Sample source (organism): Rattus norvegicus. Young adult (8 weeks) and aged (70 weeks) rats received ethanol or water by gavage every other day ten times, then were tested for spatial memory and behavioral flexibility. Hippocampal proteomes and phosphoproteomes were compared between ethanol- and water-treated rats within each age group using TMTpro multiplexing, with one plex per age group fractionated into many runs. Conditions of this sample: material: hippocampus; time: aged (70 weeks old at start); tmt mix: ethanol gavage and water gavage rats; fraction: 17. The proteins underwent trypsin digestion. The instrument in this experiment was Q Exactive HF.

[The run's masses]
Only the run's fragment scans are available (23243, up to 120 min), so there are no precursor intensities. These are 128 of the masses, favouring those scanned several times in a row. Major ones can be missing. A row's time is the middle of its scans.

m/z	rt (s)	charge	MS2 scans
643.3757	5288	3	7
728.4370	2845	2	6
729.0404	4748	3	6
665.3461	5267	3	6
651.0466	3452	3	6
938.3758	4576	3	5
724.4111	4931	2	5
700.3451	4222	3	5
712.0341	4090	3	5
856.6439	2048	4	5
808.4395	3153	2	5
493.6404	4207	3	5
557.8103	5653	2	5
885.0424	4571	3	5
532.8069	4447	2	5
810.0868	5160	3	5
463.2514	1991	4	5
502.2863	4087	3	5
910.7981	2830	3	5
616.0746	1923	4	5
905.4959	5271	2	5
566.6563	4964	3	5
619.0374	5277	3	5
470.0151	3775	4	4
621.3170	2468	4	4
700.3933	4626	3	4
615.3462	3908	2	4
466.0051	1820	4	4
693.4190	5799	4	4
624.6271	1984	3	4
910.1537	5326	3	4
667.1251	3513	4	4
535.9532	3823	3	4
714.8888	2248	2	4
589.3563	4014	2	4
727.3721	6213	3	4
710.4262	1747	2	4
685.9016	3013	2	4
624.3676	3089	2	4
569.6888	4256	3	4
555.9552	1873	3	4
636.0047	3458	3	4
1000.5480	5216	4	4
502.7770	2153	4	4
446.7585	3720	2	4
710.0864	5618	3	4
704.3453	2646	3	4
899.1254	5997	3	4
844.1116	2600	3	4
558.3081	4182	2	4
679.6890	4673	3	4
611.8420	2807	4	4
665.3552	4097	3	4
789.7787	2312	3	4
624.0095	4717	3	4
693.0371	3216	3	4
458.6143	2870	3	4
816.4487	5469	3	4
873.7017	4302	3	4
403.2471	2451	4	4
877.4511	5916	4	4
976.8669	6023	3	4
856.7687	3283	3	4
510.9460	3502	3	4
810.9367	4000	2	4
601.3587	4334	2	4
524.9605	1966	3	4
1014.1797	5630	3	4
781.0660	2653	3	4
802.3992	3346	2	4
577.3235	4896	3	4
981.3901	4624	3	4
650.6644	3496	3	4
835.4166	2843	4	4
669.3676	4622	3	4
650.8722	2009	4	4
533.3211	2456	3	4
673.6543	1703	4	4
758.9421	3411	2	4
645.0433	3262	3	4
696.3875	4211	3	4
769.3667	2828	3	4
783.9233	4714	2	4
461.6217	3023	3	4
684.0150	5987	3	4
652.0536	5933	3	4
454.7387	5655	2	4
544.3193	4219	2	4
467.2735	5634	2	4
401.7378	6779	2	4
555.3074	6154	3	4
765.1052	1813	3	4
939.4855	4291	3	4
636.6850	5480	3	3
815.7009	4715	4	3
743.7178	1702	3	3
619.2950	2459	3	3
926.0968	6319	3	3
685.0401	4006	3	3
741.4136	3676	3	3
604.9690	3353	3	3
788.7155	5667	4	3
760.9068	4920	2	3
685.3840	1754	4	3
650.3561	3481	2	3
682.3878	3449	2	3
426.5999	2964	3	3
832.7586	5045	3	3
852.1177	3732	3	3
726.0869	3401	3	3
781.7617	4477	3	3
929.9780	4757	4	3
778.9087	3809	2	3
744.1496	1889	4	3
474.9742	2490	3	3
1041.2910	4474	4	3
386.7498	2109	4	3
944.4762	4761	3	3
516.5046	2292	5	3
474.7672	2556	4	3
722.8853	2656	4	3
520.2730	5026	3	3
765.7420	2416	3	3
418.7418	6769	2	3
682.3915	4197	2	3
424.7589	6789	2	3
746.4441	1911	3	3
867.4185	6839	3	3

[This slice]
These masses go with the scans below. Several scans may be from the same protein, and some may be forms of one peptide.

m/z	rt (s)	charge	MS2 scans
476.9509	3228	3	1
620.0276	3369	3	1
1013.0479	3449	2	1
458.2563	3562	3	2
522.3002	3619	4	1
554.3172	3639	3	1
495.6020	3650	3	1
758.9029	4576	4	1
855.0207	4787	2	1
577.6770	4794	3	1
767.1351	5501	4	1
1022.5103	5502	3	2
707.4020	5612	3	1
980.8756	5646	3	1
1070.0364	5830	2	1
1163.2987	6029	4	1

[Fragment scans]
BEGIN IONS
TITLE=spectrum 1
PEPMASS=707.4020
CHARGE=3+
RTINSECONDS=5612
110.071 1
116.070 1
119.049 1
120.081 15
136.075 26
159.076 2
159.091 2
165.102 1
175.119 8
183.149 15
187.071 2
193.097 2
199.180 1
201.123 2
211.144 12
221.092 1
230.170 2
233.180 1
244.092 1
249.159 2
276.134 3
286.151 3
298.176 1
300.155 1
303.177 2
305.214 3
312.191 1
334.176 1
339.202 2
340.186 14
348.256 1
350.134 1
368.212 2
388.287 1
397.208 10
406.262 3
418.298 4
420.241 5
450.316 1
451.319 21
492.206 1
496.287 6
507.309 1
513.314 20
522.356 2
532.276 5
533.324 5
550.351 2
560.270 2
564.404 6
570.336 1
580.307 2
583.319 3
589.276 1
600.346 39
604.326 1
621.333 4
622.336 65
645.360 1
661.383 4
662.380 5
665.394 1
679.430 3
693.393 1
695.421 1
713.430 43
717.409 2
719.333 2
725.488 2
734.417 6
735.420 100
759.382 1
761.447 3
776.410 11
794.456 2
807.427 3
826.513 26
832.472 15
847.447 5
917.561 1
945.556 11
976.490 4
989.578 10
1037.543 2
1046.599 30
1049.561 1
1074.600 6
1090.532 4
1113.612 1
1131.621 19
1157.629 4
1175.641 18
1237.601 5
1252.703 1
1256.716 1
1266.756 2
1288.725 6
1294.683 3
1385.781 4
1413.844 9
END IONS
Candidate: (+304.21)-TTDIPLEGYLLSPIQR
P(correct): 99%
Lower-ranked matches: -
Assignments:
136.075: imm(Y)
159.076: int. EG-CO
175.119: y(1)
183.149: int. IP-CO
187.071: int. EG
193.097: int. GY-CO
201.123: int. LS
211.144: int. IP
221.092: int. GY
286.151: y(2)-NH3
298.176: int. LSP
300.155: int. LEG
303.177: y(2)
305.214: cleaved tag
334.176: int. GYL
339.202: int. PIQ
340.186: int. PLE
350.134: int. EGY
397.208: int. PLEG
406.262: b(1)
496.287: y(4)-NH3
507.309: b(2)
513.314: y(4)
560.270: int. PLEGY
583.319: y(5)-NH3
600.346: y(5)
604.326: b(3)-H2O
622.336: b(3)
693.393: y(12)^2
695.421: y(6)-H2O
713.430: y(6)
717.409: b(4)-H2O
735.420: b(4)
826.513: y(7)
832.472: b(5)
917.561: a(6)
945.556: b(6)
989.578: y(8)
1046.599: y(9)
1074.600: b(7)
1113.612: b(8)-H2O
1131.621: b(8)
1157.629: y(10)-H2O
1175.641: y(10)
1288.725: y(11)
1294.683: b(9)
1385.781: y(12)

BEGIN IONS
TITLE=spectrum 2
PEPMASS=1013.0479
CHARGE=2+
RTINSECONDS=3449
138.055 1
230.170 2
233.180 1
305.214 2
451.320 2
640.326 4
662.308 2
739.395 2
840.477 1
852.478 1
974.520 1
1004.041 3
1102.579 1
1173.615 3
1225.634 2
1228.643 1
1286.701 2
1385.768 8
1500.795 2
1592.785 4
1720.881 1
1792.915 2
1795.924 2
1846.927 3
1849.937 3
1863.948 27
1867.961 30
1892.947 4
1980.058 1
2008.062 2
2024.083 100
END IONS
Candidate: unidentified

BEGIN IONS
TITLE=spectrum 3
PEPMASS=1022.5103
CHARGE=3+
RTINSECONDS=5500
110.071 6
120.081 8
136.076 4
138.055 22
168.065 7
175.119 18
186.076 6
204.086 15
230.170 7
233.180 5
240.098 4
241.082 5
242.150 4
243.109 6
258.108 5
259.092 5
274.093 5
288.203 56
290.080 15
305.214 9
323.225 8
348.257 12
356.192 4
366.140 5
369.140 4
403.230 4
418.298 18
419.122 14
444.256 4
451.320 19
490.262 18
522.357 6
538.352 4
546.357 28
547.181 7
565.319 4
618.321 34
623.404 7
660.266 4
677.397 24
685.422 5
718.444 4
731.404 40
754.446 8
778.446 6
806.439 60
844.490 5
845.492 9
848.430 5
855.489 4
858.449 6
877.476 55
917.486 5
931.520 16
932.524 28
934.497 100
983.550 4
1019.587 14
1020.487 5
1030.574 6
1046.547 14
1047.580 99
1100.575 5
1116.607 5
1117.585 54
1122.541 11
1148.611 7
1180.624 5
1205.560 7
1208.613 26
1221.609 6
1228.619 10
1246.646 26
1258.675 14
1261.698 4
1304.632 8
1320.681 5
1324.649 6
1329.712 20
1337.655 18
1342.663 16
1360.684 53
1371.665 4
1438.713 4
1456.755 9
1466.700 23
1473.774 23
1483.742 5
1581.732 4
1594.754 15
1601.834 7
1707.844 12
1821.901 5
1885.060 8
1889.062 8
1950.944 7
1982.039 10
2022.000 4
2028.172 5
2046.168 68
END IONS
Candidate: (+304.21)-LQMEAGLC(+57.02)EEQLNQADSLLQSDIR
P(correct): 99%
Lower-ranked matches: -
Assignments:
175.119: y(1)
240.098: int. EQ-H2O
241.082: int. EE-H2O
242.150: int. QL
243.109: int. NQ
258.108: int. EQ
259.092: int. EE
288.203: y(2)
290.080: int. C(+57.02)E
305.214: cleaved tag
356.192: int. QLN
403.230: y(3)
418.298: b(1)
419.122: int. C(+57.02)EE
490.262: y(4)
546.357: b(2)
547.181: int. C(+57.02)EEQ
618.321: y(5)
677.397: b(3)
731.404: y(6)
778.446: a(4)
806.439: b(4)
844.490: y(7)
877.476: b(5)
931.520: y(8)
934.497: b(6)
1019.587: a(7)
1046.547: y(9)
1047.580: b(7)
1117.585: y(10)
1228.619: y(11)-NH3
1342.663: y(12)-NH3

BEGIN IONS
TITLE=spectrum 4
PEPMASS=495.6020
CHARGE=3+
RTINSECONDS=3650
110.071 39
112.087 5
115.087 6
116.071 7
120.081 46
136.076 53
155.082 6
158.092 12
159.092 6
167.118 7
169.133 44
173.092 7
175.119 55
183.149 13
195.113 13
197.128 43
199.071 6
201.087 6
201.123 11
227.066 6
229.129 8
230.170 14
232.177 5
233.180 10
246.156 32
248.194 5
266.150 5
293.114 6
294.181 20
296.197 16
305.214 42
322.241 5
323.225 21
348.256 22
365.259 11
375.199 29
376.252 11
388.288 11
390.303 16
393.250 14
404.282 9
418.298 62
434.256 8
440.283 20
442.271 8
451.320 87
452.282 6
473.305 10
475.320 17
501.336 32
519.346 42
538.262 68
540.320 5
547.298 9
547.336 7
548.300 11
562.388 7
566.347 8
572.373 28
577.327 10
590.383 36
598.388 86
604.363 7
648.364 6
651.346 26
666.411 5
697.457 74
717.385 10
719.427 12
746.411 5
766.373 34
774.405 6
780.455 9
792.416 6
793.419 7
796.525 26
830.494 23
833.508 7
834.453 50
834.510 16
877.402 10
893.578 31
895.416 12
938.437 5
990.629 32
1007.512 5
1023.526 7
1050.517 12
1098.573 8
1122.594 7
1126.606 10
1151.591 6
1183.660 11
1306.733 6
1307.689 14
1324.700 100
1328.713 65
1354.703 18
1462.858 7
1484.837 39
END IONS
Candidate: (+304.21)-LTAEDLYEAR
P(correct): 99%
Lower-ranked matches: -
Assignments:
112.087: imm(R-NH3)
136.076: imm(Y)
158.092: y(1)-NH3
175.119: y(1)
229.129: y(2)-NH3
246.156: y(2)
305.214: cleaved tag
375.199: y(3)
390.303: a(1)
418.298: b(1)
501.336: b(2)-H2O
519.346: b(2)
538.262: y(4)
562.388: a(3)
572.373: b(3)-H2O
590.383: b(3)
651.346: y(5)
719.427: b(4)
766.373: y(6)
834.453: b(5)
877.402: y(7)-H2O
895.416: y(7)

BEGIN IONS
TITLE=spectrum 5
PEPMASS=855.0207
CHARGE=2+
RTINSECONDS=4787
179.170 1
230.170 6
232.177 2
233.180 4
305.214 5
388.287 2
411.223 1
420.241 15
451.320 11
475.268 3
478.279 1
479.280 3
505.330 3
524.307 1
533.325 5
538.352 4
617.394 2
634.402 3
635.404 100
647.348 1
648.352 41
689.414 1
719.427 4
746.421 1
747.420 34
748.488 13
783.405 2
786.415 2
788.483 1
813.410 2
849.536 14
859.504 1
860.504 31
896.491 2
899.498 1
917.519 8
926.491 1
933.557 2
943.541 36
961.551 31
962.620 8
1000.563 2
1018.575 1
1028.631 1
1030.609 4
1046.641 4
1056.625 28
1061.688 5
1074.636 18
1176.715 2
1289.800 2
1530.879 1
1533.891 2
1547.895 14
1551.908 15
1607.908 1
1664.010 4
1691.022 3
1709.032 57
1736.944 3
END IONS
Candidate: (+304.21)-DLDVITIPSK(+304.21)
P(correct): 99%
Lower-ranked matches: -
Assignments:
305.214: cleaved tag
420.241: b(1)
451.320: y(1)
505.330: a(2)
533.325: b(2)
538.352: y(2)
617.394: y(3)-H2O
635.404: y(3)
648.352: b(3)
719.427: a(4)
747.420: b(4)
748.488: y(4)
849.536: y(5)
860.504: b(5)
933.557: a(6)
943.541: b(6)-H2O
961.551: b(6)
962.620: y(6)
1046.641: a(7)
1056.625: b(7)-H2O
1061.688: y(7)
1074.636: b(7)
1176.715: y(8)
1289.800: y(9)
1709.032: prec

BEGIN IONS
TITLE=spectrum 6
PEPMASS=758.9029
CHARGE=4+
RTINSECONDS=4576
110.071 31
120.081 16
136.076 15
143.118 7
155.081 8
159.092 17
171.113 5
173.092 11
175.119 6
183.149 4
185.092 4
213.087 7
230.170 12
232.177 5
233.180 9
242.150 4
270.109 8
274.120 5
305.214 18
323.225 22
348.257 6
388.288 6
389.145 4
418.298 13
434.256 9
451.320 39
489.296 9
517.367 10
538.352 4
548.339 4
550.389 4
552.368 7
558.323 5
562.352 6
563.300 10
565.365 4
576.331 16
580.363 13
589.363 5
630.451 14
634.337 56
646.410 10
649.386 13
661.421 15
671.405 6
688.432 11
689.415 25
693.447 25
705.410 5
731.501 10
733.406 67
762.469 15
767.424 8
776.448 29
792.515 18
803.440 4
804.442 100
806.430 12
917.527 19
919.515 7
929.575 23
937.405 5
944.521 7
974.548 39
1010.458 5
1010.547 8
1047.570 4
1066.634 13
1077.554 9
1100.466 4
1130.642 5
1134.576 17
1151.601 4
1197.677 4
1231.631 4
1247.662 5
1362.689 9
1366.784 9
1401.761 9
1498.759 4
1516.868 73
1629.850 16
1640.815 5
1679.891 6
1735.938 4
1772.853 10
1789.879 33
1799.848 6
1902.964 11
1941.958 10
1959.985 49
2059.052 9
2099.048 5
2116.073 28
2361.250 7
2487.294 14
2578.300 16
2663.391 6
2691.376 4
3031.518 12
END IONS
Candidate: (+304.21)-EEAVALGVGLC(+57.02)NNGFMHHVLEK(+304.21)
P(correct): 99%
Lower-ranked matches: -
Assignments:
110.071: imm(H)
120.081: imm(F)
143.118: int. AV-CO
171.113: int. AV
242.150: int. AVA
274.120: int. LC(+57.02)
305.214: cleaved tag
434.256: b(1)
451.320: y(1)
562.352: y(2)-H2O
563.300: b(2)
580.363: y(2)
634.337: b(3)
693.447: y(3)
705.410: a(4)
733.406: b(4)
776.448: a(5)
792.515: y(4)
804.442: b(5)
806.430: y(11)-H2O^2
917.527: b(6)
929.575: y(5)
974.548: b(7)
1066.634: y(6)
1130.642: b(9)
1197.677: y(7)
1401.761: y(9)
1629.850: y(11)
1772.853: y(12)-NH3
1789.879: y(12)
1902.964: y(13)
1959.985: y(14)
2059.052: y(15)
2099.048: y(16)-NH3
2116.073: y(16)

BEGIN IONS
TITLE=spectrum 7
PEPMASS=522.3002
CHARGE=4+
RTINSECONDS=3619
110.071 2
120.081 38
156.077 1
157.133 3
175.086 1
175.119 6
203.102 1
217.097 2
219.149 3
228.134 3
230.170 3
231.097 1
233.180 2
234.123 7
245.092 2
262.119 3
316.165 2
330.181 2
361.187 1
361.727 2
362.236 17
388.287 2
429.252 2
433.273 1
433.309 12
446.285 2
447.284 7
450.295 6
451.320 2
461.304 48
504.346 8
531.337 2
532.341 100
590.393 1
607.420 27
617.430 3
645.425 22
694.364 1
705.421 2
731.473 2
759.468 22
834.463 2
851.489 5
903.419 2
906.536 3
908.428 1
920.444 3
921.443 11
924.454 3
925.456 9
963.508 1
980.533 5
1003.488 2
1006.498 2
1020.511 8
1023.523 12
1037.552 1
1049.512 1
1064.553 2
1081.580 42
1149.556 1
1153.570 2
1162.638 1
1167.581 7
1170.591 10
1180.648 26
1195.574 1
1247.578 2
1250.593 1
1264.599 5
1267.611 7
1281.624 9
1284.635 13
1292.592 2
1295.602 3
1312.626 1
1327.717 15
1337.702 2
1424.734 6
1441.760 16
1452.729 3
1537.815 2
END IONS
Candidate: (+304.21)-GVAINFVTEEDK(+304.21)R
P(correct): 99%
Lower-ranked matches: -
Assignments:
120.081: imm(F)
175.119: y(1)
203.102: int. TE-CO
228.134: int. IN
231.097: int. TE
234.123: int. NF-CO
262.119: int. NF
361.187: int. NFV
361.727: y(3)^2
362.236: b(1)
433.309: a(2)
461.304: b(2)
504.346: a(3)
532.341: b(3)
590.393: y(2)-NH3
607.420: y(2)
617.430: a(4)
645.425: b(4)
705.421: y(3)-NH3
731.473: a(5)
759.468: b(5)
834.463: y(4)-NH3
851.489: y(4)
906.536: b(6)
963.508: y(5)-NH3
980.533: y(5)
1064.553: y(6)-NH3
1081.580: y(6)
1162.638: y(7)-H2O
1180.648: y(7)
1327.717: y(8)
1424.734: y(9)-NH3
1441.760: y(9)
1537.815: y(10)-NH3

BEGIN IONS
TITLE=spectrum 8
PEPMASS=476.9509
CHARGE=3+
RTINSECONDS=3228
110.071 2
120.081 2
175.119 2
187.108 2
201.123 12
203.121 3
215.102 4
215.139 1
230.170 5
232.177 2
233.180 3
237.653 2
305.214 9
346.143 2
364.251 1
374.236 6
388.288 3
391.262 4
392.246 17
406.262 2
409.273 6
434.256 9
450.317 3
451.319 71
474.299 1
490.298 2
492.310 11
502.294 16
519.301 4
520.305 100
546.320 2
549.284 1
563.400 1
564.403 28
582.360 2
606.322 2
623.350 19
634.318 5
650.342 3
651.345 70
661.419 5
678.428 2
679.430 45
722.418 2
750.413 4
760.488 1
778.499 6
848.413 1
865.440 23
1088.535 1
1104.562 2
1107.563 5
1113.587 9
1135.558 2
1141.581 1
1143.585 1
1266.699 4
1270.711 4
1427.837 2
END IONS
Candidate: (+304.21)-SQMVDLK(+304.21)
P(correct): 99%
Lower-ranked matches: -
Assignments:
187.108: int. VD-CO
215.102: int. VD
305.214: cleaved tag
346.143: int. MVD
364.251: a(1)
392.246: b(1)
451.319: y(1)
492.310: a(2)
502.294: b(2)-H2O
519.301: y(6)^2
520.305: b(2)
564.403: y(2)
623.350: a(3)
634.318: b(3)-NH3
651.345: b(3)
661.419: y(3)-H2O
679.430: y(3)
722.418: a(4)
750.413: b(4)
760.488: y(4)-H2O
778.499: y(4)
848.413: b(5)-NH3
865.440: b(5)

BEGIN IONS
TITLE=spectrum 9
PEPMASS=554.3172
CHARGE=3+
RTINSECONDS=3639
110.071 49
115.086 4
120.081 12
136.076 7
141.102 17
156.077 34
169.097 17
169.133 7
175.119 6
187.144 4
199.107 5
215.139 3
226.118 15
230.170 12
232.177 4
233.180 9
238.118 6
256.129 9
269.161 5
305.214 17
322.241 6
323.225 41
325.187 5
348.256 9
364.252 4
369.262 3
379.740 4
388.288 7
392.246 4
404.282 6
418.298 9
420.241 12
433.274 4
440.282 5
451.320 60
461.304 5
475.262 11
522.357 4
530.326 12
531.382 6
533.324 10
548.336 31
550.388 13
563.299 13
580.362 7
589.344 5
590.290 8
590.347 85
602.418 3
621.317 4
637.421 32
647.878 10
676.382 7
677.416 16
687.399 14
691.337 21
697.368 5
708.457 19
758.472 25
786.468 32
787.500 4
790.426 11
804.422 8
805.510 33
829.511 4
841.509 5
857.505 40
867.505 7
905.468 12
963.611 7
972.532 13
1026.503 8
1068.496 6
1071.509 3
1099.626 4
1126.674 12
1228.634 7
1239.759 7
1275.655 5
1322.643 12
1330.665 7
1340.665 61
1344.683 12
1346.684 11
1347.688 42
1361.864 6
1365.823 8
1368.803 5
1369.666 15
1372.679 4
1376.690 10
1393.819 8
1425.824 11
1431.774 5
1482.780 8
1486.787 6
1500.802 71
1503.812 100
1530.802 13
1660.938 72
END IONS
Candidate: (+304.21)-QELEAELAK(+304.21) plus a sodium ion in place of a proton (+21.982 Da), site not determined
P(correct): 40%
Lower-ranked matches: -
Assignments:
305.214: cleaved tag
433.274: b(1)
451.320: y(1)
522.357: y(2)
786.468: y(4)
857.505: y(5)
1026.503: b(6)
1099.626: y(7)
1660.938: prec

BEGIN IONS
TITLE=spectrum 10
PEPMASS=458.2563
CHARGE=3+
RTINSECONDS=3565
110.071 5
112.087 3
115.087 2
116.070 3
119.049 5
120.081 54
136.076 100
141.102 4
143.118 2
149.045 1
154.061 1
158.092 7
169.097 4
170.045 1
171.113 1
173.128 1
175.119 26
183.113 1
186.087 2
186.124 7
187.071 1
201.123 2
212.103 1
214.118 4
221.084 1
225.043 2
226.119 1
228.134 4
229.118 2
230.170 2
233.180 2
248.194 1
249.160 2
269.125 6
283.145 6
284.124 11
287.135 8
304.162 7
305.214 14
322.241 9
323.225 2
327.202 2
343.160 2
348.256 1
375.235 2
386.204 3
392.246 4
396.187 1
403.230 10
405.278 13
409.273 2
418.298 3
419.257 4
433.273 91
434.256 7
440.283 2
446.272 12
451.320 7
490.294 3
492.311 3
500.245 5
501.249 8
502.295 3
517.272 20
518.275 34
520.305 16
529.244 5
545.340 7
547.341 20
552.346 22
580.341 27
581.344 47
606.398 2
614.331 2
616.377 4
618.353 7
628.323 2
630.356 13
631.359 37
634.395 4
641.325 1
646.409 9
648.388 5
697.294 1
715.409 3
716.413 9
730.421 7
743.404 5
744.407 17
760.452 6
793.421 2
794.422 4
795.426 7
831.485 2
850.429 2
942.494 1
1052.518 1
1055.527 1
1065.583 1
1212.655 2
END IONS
Candidate: (+304.21)-QFYINVER
P(correct): 99%
Lower-ranked matches: -
Assignments:
112.087: imm(R-NH3)
120.081: imm(F)
136.076: imm(Y)
158.092: y(1)-NH3
175.119: y(1)
186.124: int. NV-CO
201.123: int. VE-CO
214.118: int. NV
228.134: int. IN
229.118: int. VE
287.135: y(2)-NH3
304.162: y(2)
305.214: cleaved tag
327.202: int. INV
343.160: int. NVE
386.204: y(3)-NH3
403.230: y(3)
405.278: a(1)
433.273: b(1)
500.245: y(4)-NH3
517.272: y(4)
552.346: a(2)
580.341: b(2)
630.356: y(5)
715.409: a(3)
743.404: b(3)
793.421: y(6)

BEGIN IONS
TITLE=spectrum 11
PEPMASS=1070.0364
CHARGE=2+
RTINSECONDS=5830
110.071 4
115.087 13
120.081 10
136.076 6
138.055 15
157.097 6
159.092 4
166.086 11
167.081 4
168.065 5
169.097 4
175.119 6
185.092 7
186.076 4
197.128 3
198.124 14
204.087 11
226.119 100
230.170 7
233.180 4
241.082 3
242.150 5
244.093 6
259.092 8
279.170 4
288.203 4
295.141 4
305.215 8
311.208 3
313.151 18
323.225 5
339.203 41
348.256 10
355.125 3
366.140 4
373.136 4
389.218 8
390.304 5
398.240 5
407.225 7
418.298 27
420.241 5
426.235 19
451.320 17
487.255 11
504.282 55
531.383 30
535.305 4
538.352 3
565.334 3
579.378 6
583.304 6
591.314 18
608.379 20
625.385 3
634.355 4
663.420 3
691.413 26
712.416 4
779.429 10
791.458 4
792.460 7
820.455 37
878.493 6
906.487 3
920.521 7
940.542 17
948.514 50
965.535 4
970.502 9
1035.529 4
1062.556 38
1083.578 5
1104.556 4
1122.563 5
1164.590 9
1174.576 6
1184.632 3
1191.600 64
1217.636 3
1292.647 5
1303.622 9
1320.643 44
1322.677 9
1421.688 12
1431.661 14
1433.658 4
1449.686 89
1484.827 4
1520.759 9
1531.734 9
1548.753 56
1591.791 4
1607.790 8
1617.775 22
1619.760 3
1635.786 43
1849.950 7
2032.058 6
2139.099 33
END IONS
Candidate: (+304.21)-LLC(+57.02)EQNEEEVSPQLF
P(correct): 99%
Lower-ranked matches: -
Assignments:
120.081: imm(F)
157.097: int. SP-CO
166.086: y(1)
167.081: int. SP-H2O
185.092: int. SP
198.124: int. PQ-CO
226.119: int. PQ
241.082: int. EE-H2O
242.150: int. QL
244.093: int. NE
259.092: int. EE
279.170: y(2)
295.141: int. SPQ-H2O
305.215: cleaved tag
313.151: int. SPQ
339.203: int. PQL
355.125: int. NEE-H2O
373.136: int. NEE
389.218: y(3)-H2O
390.304: a(1)
407.225: y(3)
418.298: b(1)
426.235: int. SPQL
487.255: y(4)-NH3
504.282: y(4)
531.383: b(2)
591.314: y(5)
663.420: a(3)
691.413: b(3)
792.460: a(4)
820.455: b(4)
920.521: a(5)
948.514: b(5)
1062.556: b(6)
1174.576: b(7)-NH3
1191.600: b(7)
1292.647: a(8)
1303.622: b(8)-NH3
1320.643: b(8)
1421.688: a(9)
1449.686: b(9)
1520.759: a(10)
1531.734: b(10)-NH3
1548.753: b(10)
1607.790: a(11)
1617.775: b(11)-H2O
1635.786: b(11)

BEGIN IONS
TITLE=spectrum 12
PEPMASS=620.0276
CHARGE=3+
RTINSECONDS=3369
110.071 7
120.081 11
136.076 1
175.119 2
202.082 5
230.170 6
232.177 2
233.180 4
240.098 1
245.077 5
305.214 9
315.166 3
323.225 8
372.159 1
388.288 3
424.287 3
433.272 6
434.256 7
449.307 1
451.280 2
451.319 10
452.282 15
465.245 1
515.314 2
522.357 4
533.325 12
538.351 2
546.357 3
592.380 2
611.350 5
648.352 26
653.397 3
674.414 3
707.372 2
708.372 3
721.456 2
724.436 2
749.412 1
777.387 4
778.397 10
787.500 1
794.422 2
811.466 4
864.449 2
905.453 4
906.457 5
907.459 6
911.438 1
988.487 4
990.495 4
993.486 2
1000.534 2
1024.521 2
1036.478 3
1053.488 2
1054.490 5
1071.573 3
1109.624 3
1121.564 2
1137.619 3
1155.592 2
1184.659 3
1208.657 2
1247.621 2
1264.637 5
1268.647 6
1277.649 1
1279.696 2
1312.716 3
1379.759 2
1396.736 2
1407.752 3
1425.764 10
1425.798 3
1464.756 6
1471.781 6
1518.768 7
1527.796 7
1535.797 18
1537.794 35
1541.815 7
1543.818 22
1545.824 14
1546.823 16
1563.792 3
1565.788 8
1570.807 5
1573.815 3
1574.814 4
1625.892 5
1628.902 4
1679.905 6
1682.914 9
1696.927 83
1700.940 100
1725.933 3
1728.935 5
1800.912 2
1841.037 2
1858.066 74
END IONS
Candidate: (+304.21)-QLQLAQEAAQK(+304.21) and a sodium ion in place of a proton (+21.982 Da), position not fixed by the fragments
P(correct): 40%
Lower-ranked matches: -
Assignments:
305.214: cleaved tag
433.272: b(1)
451.319: y(1)
546.357: b(2)
648.352: y(9)-NH3^2
674.414: b(3)
721.456: y(4)
787.500: b(4)
1000.534: y(6)
1071.573: y(7)
1109.624: a(7)
1137.619: b(7)
1184.659: y(8)
1208.657: b(8)
1279.696: b(9)
1312.716: y(9)
1379.759: a(10)
1407.752: b(10)
1425.798: y(10)
1858.066: prec

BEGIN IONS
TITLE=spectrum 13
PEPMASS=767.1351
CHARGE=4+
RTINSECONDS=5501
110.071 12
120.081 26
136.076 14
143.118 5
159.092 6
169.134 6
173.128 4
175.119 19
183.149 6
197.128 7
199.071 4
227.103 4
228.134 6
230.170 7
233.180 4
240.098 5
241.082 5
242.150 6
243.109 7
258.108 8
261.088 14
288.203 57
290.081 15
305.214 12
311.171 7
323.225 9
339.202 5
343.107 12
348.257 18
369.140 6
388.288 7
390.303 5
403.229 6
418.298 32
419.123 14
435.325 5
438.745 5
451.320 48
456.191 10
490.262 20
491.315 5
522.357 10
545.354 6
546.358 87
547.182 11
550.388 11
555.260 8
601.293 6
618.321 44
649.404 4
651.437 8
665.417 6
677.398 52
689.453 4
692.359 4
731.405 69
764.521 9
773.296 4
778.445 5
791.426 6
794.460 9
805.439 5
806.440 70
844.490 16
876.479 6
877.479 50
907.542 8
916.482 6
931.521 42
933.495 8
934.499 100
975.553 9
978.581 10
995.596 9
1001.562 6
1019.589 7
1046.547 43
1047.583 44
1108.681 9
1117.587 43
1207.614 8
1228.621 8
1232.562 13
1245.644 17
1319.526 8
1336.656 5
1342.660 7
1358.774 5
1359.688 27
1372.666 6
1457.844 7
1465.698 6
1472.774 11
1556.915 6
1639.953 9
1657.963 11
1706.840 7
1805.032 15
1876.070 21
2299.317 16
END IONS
The same neutral mass as scan 3, in a different charge state and at about the same time. Shared peaks include that scan's y(3), y(4), y(5), y(6), y(7), y(8), y(9) and y(10).
Candidate: (+304.21)-LQMEAGLC(+57.02)EEQLNQADSLLQSDIR
P(correct): 99%
Lower-ranked matches: -
Assignments:
175.119: y(1)
228.134: int. LN
240.098: int. EQ-H2O
242.150: int. QL
243.109: int. NQ
258.108: int. EQ
261.088: int. ME
288.203: y(2)
290.081: int. C(+57.02)E
305.214: cleaved tag
390.303: a(1)
403.229: y(3)
418.298: b(1)
419.123: int. C(+57.02)EE
490.262: y(4)
546.358: b(2)
547.182: int. C(+57.02)EEQ
601.293: y(5)-NH3
618.321: y(5)
649.404: a(3)
677.398: b(3)
731.405: y(6)
778.445: a(4)
806.440: b(4)
844.490: y(7)
877.479: b(5)
916.482: b(6)-H2O
931.521: y(8)
934.499: b(6)
1019.589: a(7)
1046.547: y(9)
1047.583: b(7)
1117.587: y(10)
1207.614: b(8)
1228.621: y(11)-NH3
1245.644: y(11)
1336.656: b(9)
1342.660: y(12)-NH3
1359.688: y(12)
1465.698: b(10)
1472.774: y(13)
1706.840: b(12)

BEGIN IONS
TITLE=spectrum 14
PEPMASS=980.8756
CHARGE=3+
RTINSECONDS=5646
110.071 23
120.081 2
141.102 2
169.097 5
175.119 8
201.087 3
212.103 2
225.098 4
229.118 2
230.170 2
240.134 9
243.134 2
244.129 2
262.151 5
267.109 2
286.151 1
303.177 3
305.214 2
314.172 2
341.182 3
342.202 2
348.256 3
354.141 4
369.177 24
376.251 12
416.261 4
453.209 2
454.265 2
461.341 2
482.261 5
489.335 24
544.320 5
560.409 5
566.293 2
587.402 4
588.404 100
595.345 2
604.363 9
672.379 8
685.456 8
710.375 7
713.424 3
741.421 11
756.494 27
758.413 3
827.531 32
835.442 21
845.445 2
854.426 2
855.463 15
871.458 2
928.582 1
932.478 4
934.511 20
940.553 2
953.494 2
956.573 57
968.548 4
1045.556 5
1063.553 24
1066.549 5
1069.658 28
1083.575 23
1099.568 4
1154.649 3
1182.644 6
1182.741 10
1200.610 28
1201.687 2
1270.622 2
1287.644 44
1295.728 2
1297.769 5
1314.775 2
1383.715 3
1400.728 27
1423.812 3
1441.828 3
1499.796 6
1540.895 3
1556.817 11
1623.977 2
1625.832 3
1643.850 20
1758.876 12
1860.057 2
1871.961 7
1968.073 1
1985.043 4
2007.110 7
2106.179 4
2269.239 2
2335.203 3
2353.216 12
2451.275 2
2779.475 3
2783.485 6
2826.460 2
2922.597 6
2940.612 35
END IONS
Candidate: (+304.21)-ALVPAAELLDSGVISHEVYQQLQR
P(correct): 99%
Lower-ranked matches: -
Assignments:
110.071: imm(H)
141.102: int. PA-CO
169.097: int. PA
175.119: y(1)
201.087: int. AE
225.098: int. SH
229.118: int. LD
240.134: int. PAA
243.134: int. EL
244.129: int. SGV
267.109: int. HE
286.151: y(2)-NH3
303.177: y(2)
305.214: cleaved tag
314.172: int. AEL
342.202: int. LLD
348.256: a(1)
354.141: int. SHE
369.177: int. PAAE
376.251: b(1)
416.261: y(3)
453.209: int. SHEV
461.341: a(2)
482.261: int. PAAEL
489.335: b(2)
544.320: y(4)
560.409: a(3)
588.404: b(3)
595.345: int. PAAELL
672.379: y(5)
685.456: b(4)
756.494: b(5)
827.531: b(6)
835.442: y(6)
928.582: a(7)
934.511: y(7)
956.573: b(7)
1063.553: y(8)
1069.658: b(8)
1182.741: b(9)
1200.610: y(9)
1270.622: y(10)-NH3
1287.644: y(10)
1297.769: b(10)
1400.728: y(11)
1423.812: b(12)-H2O
1441.828: b(12)
1499.796: y(12)
1540.895: b(13)
1556.817: y(13)
1625.832: y(14)-H2O
1643.850: y(14)
1758.876: y(15)
1860.057: b(16)-H2O
1871.961: y(16)
1985.043: y(17)
2007.110: b(17)
2106.179: b(18)
2269.239: b(19)
2335.203: y(21)-H2O
2353.216: y(21)
2940.612: prec

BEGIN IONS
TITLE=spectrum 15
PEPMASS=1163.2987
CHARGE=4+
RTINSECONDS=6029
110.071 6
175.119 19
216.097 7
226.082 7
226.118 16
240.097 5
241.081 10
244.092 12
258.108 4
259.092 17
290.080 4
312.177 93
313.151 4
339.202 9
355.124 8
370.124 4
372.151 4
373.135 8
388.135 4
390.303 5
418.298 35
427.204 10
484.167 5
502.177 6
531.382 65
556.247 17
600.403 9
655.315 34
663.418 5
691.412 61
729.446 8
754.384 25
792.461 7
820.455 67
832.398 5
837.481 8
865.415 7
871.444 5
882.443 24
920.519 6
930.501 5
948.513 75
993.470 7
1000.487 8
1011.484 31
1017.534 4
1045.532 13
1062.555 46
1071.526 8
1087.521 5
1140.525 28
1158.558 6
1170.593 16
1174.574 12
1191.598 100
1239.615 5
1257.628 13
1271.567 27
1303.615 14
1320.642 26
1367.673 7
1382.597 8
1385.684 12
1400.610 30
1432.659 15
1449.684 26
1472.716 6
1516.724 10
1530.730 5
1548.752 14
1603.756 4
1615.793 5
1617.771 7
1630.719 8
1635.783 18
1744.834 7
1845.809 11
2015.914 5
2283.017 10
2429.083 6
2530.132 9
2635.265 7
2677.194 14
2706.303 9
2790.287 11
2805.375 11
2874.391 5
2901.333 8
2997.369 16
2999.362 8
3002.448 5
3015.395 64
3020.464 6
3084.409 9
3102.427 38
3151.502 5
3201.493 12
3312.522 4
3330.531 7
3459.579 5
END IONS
Relative to scan 11, this peptide measures about 2511.11 Da heavier. The peaks in common include that scan's b(4), b(5), b(6), b(7), b(8), b(9), b(10) and b(11). Moved by the same mass: that scan's y(1) to 2677.194 (y(22) here), y(2) to 2790.287 (y(23) here), y(4) to 3015.395 (y(25) here), y(5) to 3102.427 (y(26) here).
Candidate: (+304.21)-LLC(+57.02)EQNEEEVSPQLFTFHEAVSQMVEMEEQVVEDHR
P(correct): 99%
Lower-ranked matches: -
Assignments:
110.071: imm(H)
175.119: y(1)
216.097: int. SQ
226.082: int. NE-H2O
226.118: int. PQ
240.097: int. EQ-H2O
241.081: int. EE-H2O
244.092: int. NE
258.108: int. EQ
259.092: int. EE
290.080: int. C(+57.02)E
312.177: y(2)
313.151: int. SPQ
339.202: int. PQL
355.124: int. NEE-H2O
370.124: int. EEE-H2O
372.151: int. EQN
373.135: int. NEE
388.135: int. EEE
390.303: a(1)
418.298: b(1)
427.204: y(3)
502.177: int. NEEE
531.382: b(2)
556.247: y(4)
655.315: y(5)
663.418: a(3)
691.412: b(3)
754.384: y(6)
792.461: a(4)
820.455: b(4)
865.415: y(7)-NH3
882.443: y(7)
920.519: a(5)
930.501: b(5)-H2O
948.513: b(5)
993.470: y(8)-H2O
1011.484: y(8)
1045.532: b(6)-NH3
1062.555: b(6)
1140.525: y(9)
1174.574: b(7)-NH3
1191.598: b(7)
1271.567: y(10)
1303.615: b(8)-NH3
1320.642: b(8)
1382.597: y(11)-H2O
1400.610: y(11)
1432.659: b(9)-NH3
1449.684: b(9)
1530.730: b(10)-H2O
1548.752: b(10)
1617.771: b(11)-H2O
1630.719: y(13)
1635.783: b(11)
1845.809: y(15)
2015.914: y(17)
2429.083: y(20)
2530.132: y(21)
2635.265: b(19)
2677.194: y(22)
2706.303: b(20)
2790.287: y(23)
2805.375: b(21)
2874.391: b(22)-H2O
2901.333: y(24)-NH3
2997.369: y(25)-H2O
3002.448: b(23)-H2O
3015.395: y(25)
3020.464: b(23)
3084.409: y(26)-H2O
3102.427: y(26)
3151.502: b(24)
3201.493: y(27)
3312.522: y(28)-H2O
3330.531: y(28)
3459.579: y(29)

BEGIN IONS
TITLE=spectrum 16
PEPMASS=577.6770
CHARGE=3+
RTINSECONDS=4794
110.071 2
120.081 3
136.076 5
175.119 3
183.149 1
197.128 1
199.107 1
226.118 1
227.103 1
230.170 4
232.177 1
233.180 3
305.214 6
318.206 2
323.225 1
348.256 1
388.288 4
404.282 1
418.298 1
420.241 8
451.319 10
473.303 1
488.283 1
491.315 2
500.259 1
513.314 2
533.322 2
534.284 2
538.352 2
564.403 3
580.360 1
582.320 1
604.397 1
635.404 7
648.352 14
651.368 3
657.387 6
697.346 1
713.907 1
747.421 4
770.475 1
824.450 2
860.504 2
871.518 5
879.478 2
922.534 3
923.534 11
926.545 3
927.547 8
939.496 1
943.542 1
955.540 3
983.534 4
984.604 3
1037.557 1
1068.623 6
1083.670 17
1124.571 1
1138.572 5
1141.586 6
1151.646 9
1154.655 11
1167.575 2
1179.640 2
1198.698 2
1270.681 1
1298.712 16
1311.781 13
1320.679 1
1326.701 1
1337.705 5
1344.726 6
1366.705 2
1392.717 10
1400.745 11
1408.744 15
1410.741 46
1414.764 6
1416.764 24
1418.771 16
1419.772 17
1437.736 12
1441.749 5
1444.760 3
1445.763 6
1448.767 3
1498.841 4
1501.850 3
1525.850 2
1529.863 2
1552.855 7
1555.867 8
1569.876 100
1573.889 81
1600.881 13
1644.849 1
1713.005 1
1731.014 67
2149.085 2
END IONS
Candidate: no peptide assigned

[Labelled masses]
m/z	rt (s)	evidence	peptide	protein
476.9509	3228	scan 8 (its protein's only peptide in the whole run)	(+304.21)-SQMVDLK(+304.21)	Fbxo6 (rests on one peptide)
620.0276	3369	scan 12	(+304.21)-QLQLAQEAAQK(+304.21) and a sodium ion in place of a proton (+21.982 Da), position not fixed by the fragments (only a guess)	Plec, if the peptide is right
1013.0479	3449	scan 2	unlabelled	-
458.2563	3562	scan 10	(+304.21)-QFYINVER	Eif4a2
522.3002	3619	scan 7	(+304.21)-GVAINFVTEEDK(+304.21)R	Eif4a2
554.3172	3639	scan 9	(+304.21)-QELEAELAK(+304.21) and a sodium ion in place of a proton (+21.982 Da), position not fixed by the fragments (only a guess)	Plec, if the peptide is right
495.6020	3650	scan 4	(+304.21)-LTAEDLYEAR	Plec
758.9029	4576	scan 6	(+304.21)-EEAVALGVGLC(+57.02)NNGFMHHVLEK(+304.21)	Prex1
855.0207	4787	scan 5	(+304.21)-DLDVITIPSK(+304.21)	Kif2a
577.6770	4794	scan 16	unlabelled	-
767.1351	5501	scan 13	(+304.21)-LQMEAGLC(+57.02)EEQLNQADSLLQSDIR	a variant or close relative of Plec
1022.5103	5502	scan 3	(+304.21)-LQMEAGLC(+57.02)EEQLNQADSLLQSDIR	a variant or close relative of Plec
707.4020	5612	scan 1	(+304.21)-TTDIPLEGYLLSPIQR	Prex1
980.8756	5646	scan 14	(+304.21)-ALVPAAELLDSGVISHEVYQQLQR	Plec
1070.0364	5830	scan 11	(+304.21)-LLC(+57.02)EQNEEEVSPQLF	Kif2a
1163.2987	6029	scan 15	(+304.21)-LLC(+57.02)EQNEEEVSPQLFTFHEAVSQMVEMEEQVVEDHR	Kif2a

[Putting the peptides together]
- Scans 1 and 6: 2 peptides of Phosphatidylinositol 3,4,5-trisphosphate-dependent Rac exchanger 1 protein (Prex1, A0A8I6GLR6). These scans cover residues 178-193 and 557-578 of its 1646 residues.
- Scans 3, 4, 13 and 14: 3 peptides of Plectin (Plec, P30427) or of its close relatives. Scans 9 and 12 may belong here too.
- Scans 5, 11 and 15: 3 peptides of Kinesin-like protein KIF2A (Kif2a, Q9WV63). These scans cover residues 241-250 and 593-628 of its 705 residues.
- Scans 7 and 10: 2 peptides of Eukaryotic initiation factor 4A-II (Eif4a2, Q5RKI1). These scans cover residues 249-256 and 371-383 of its 407 residues.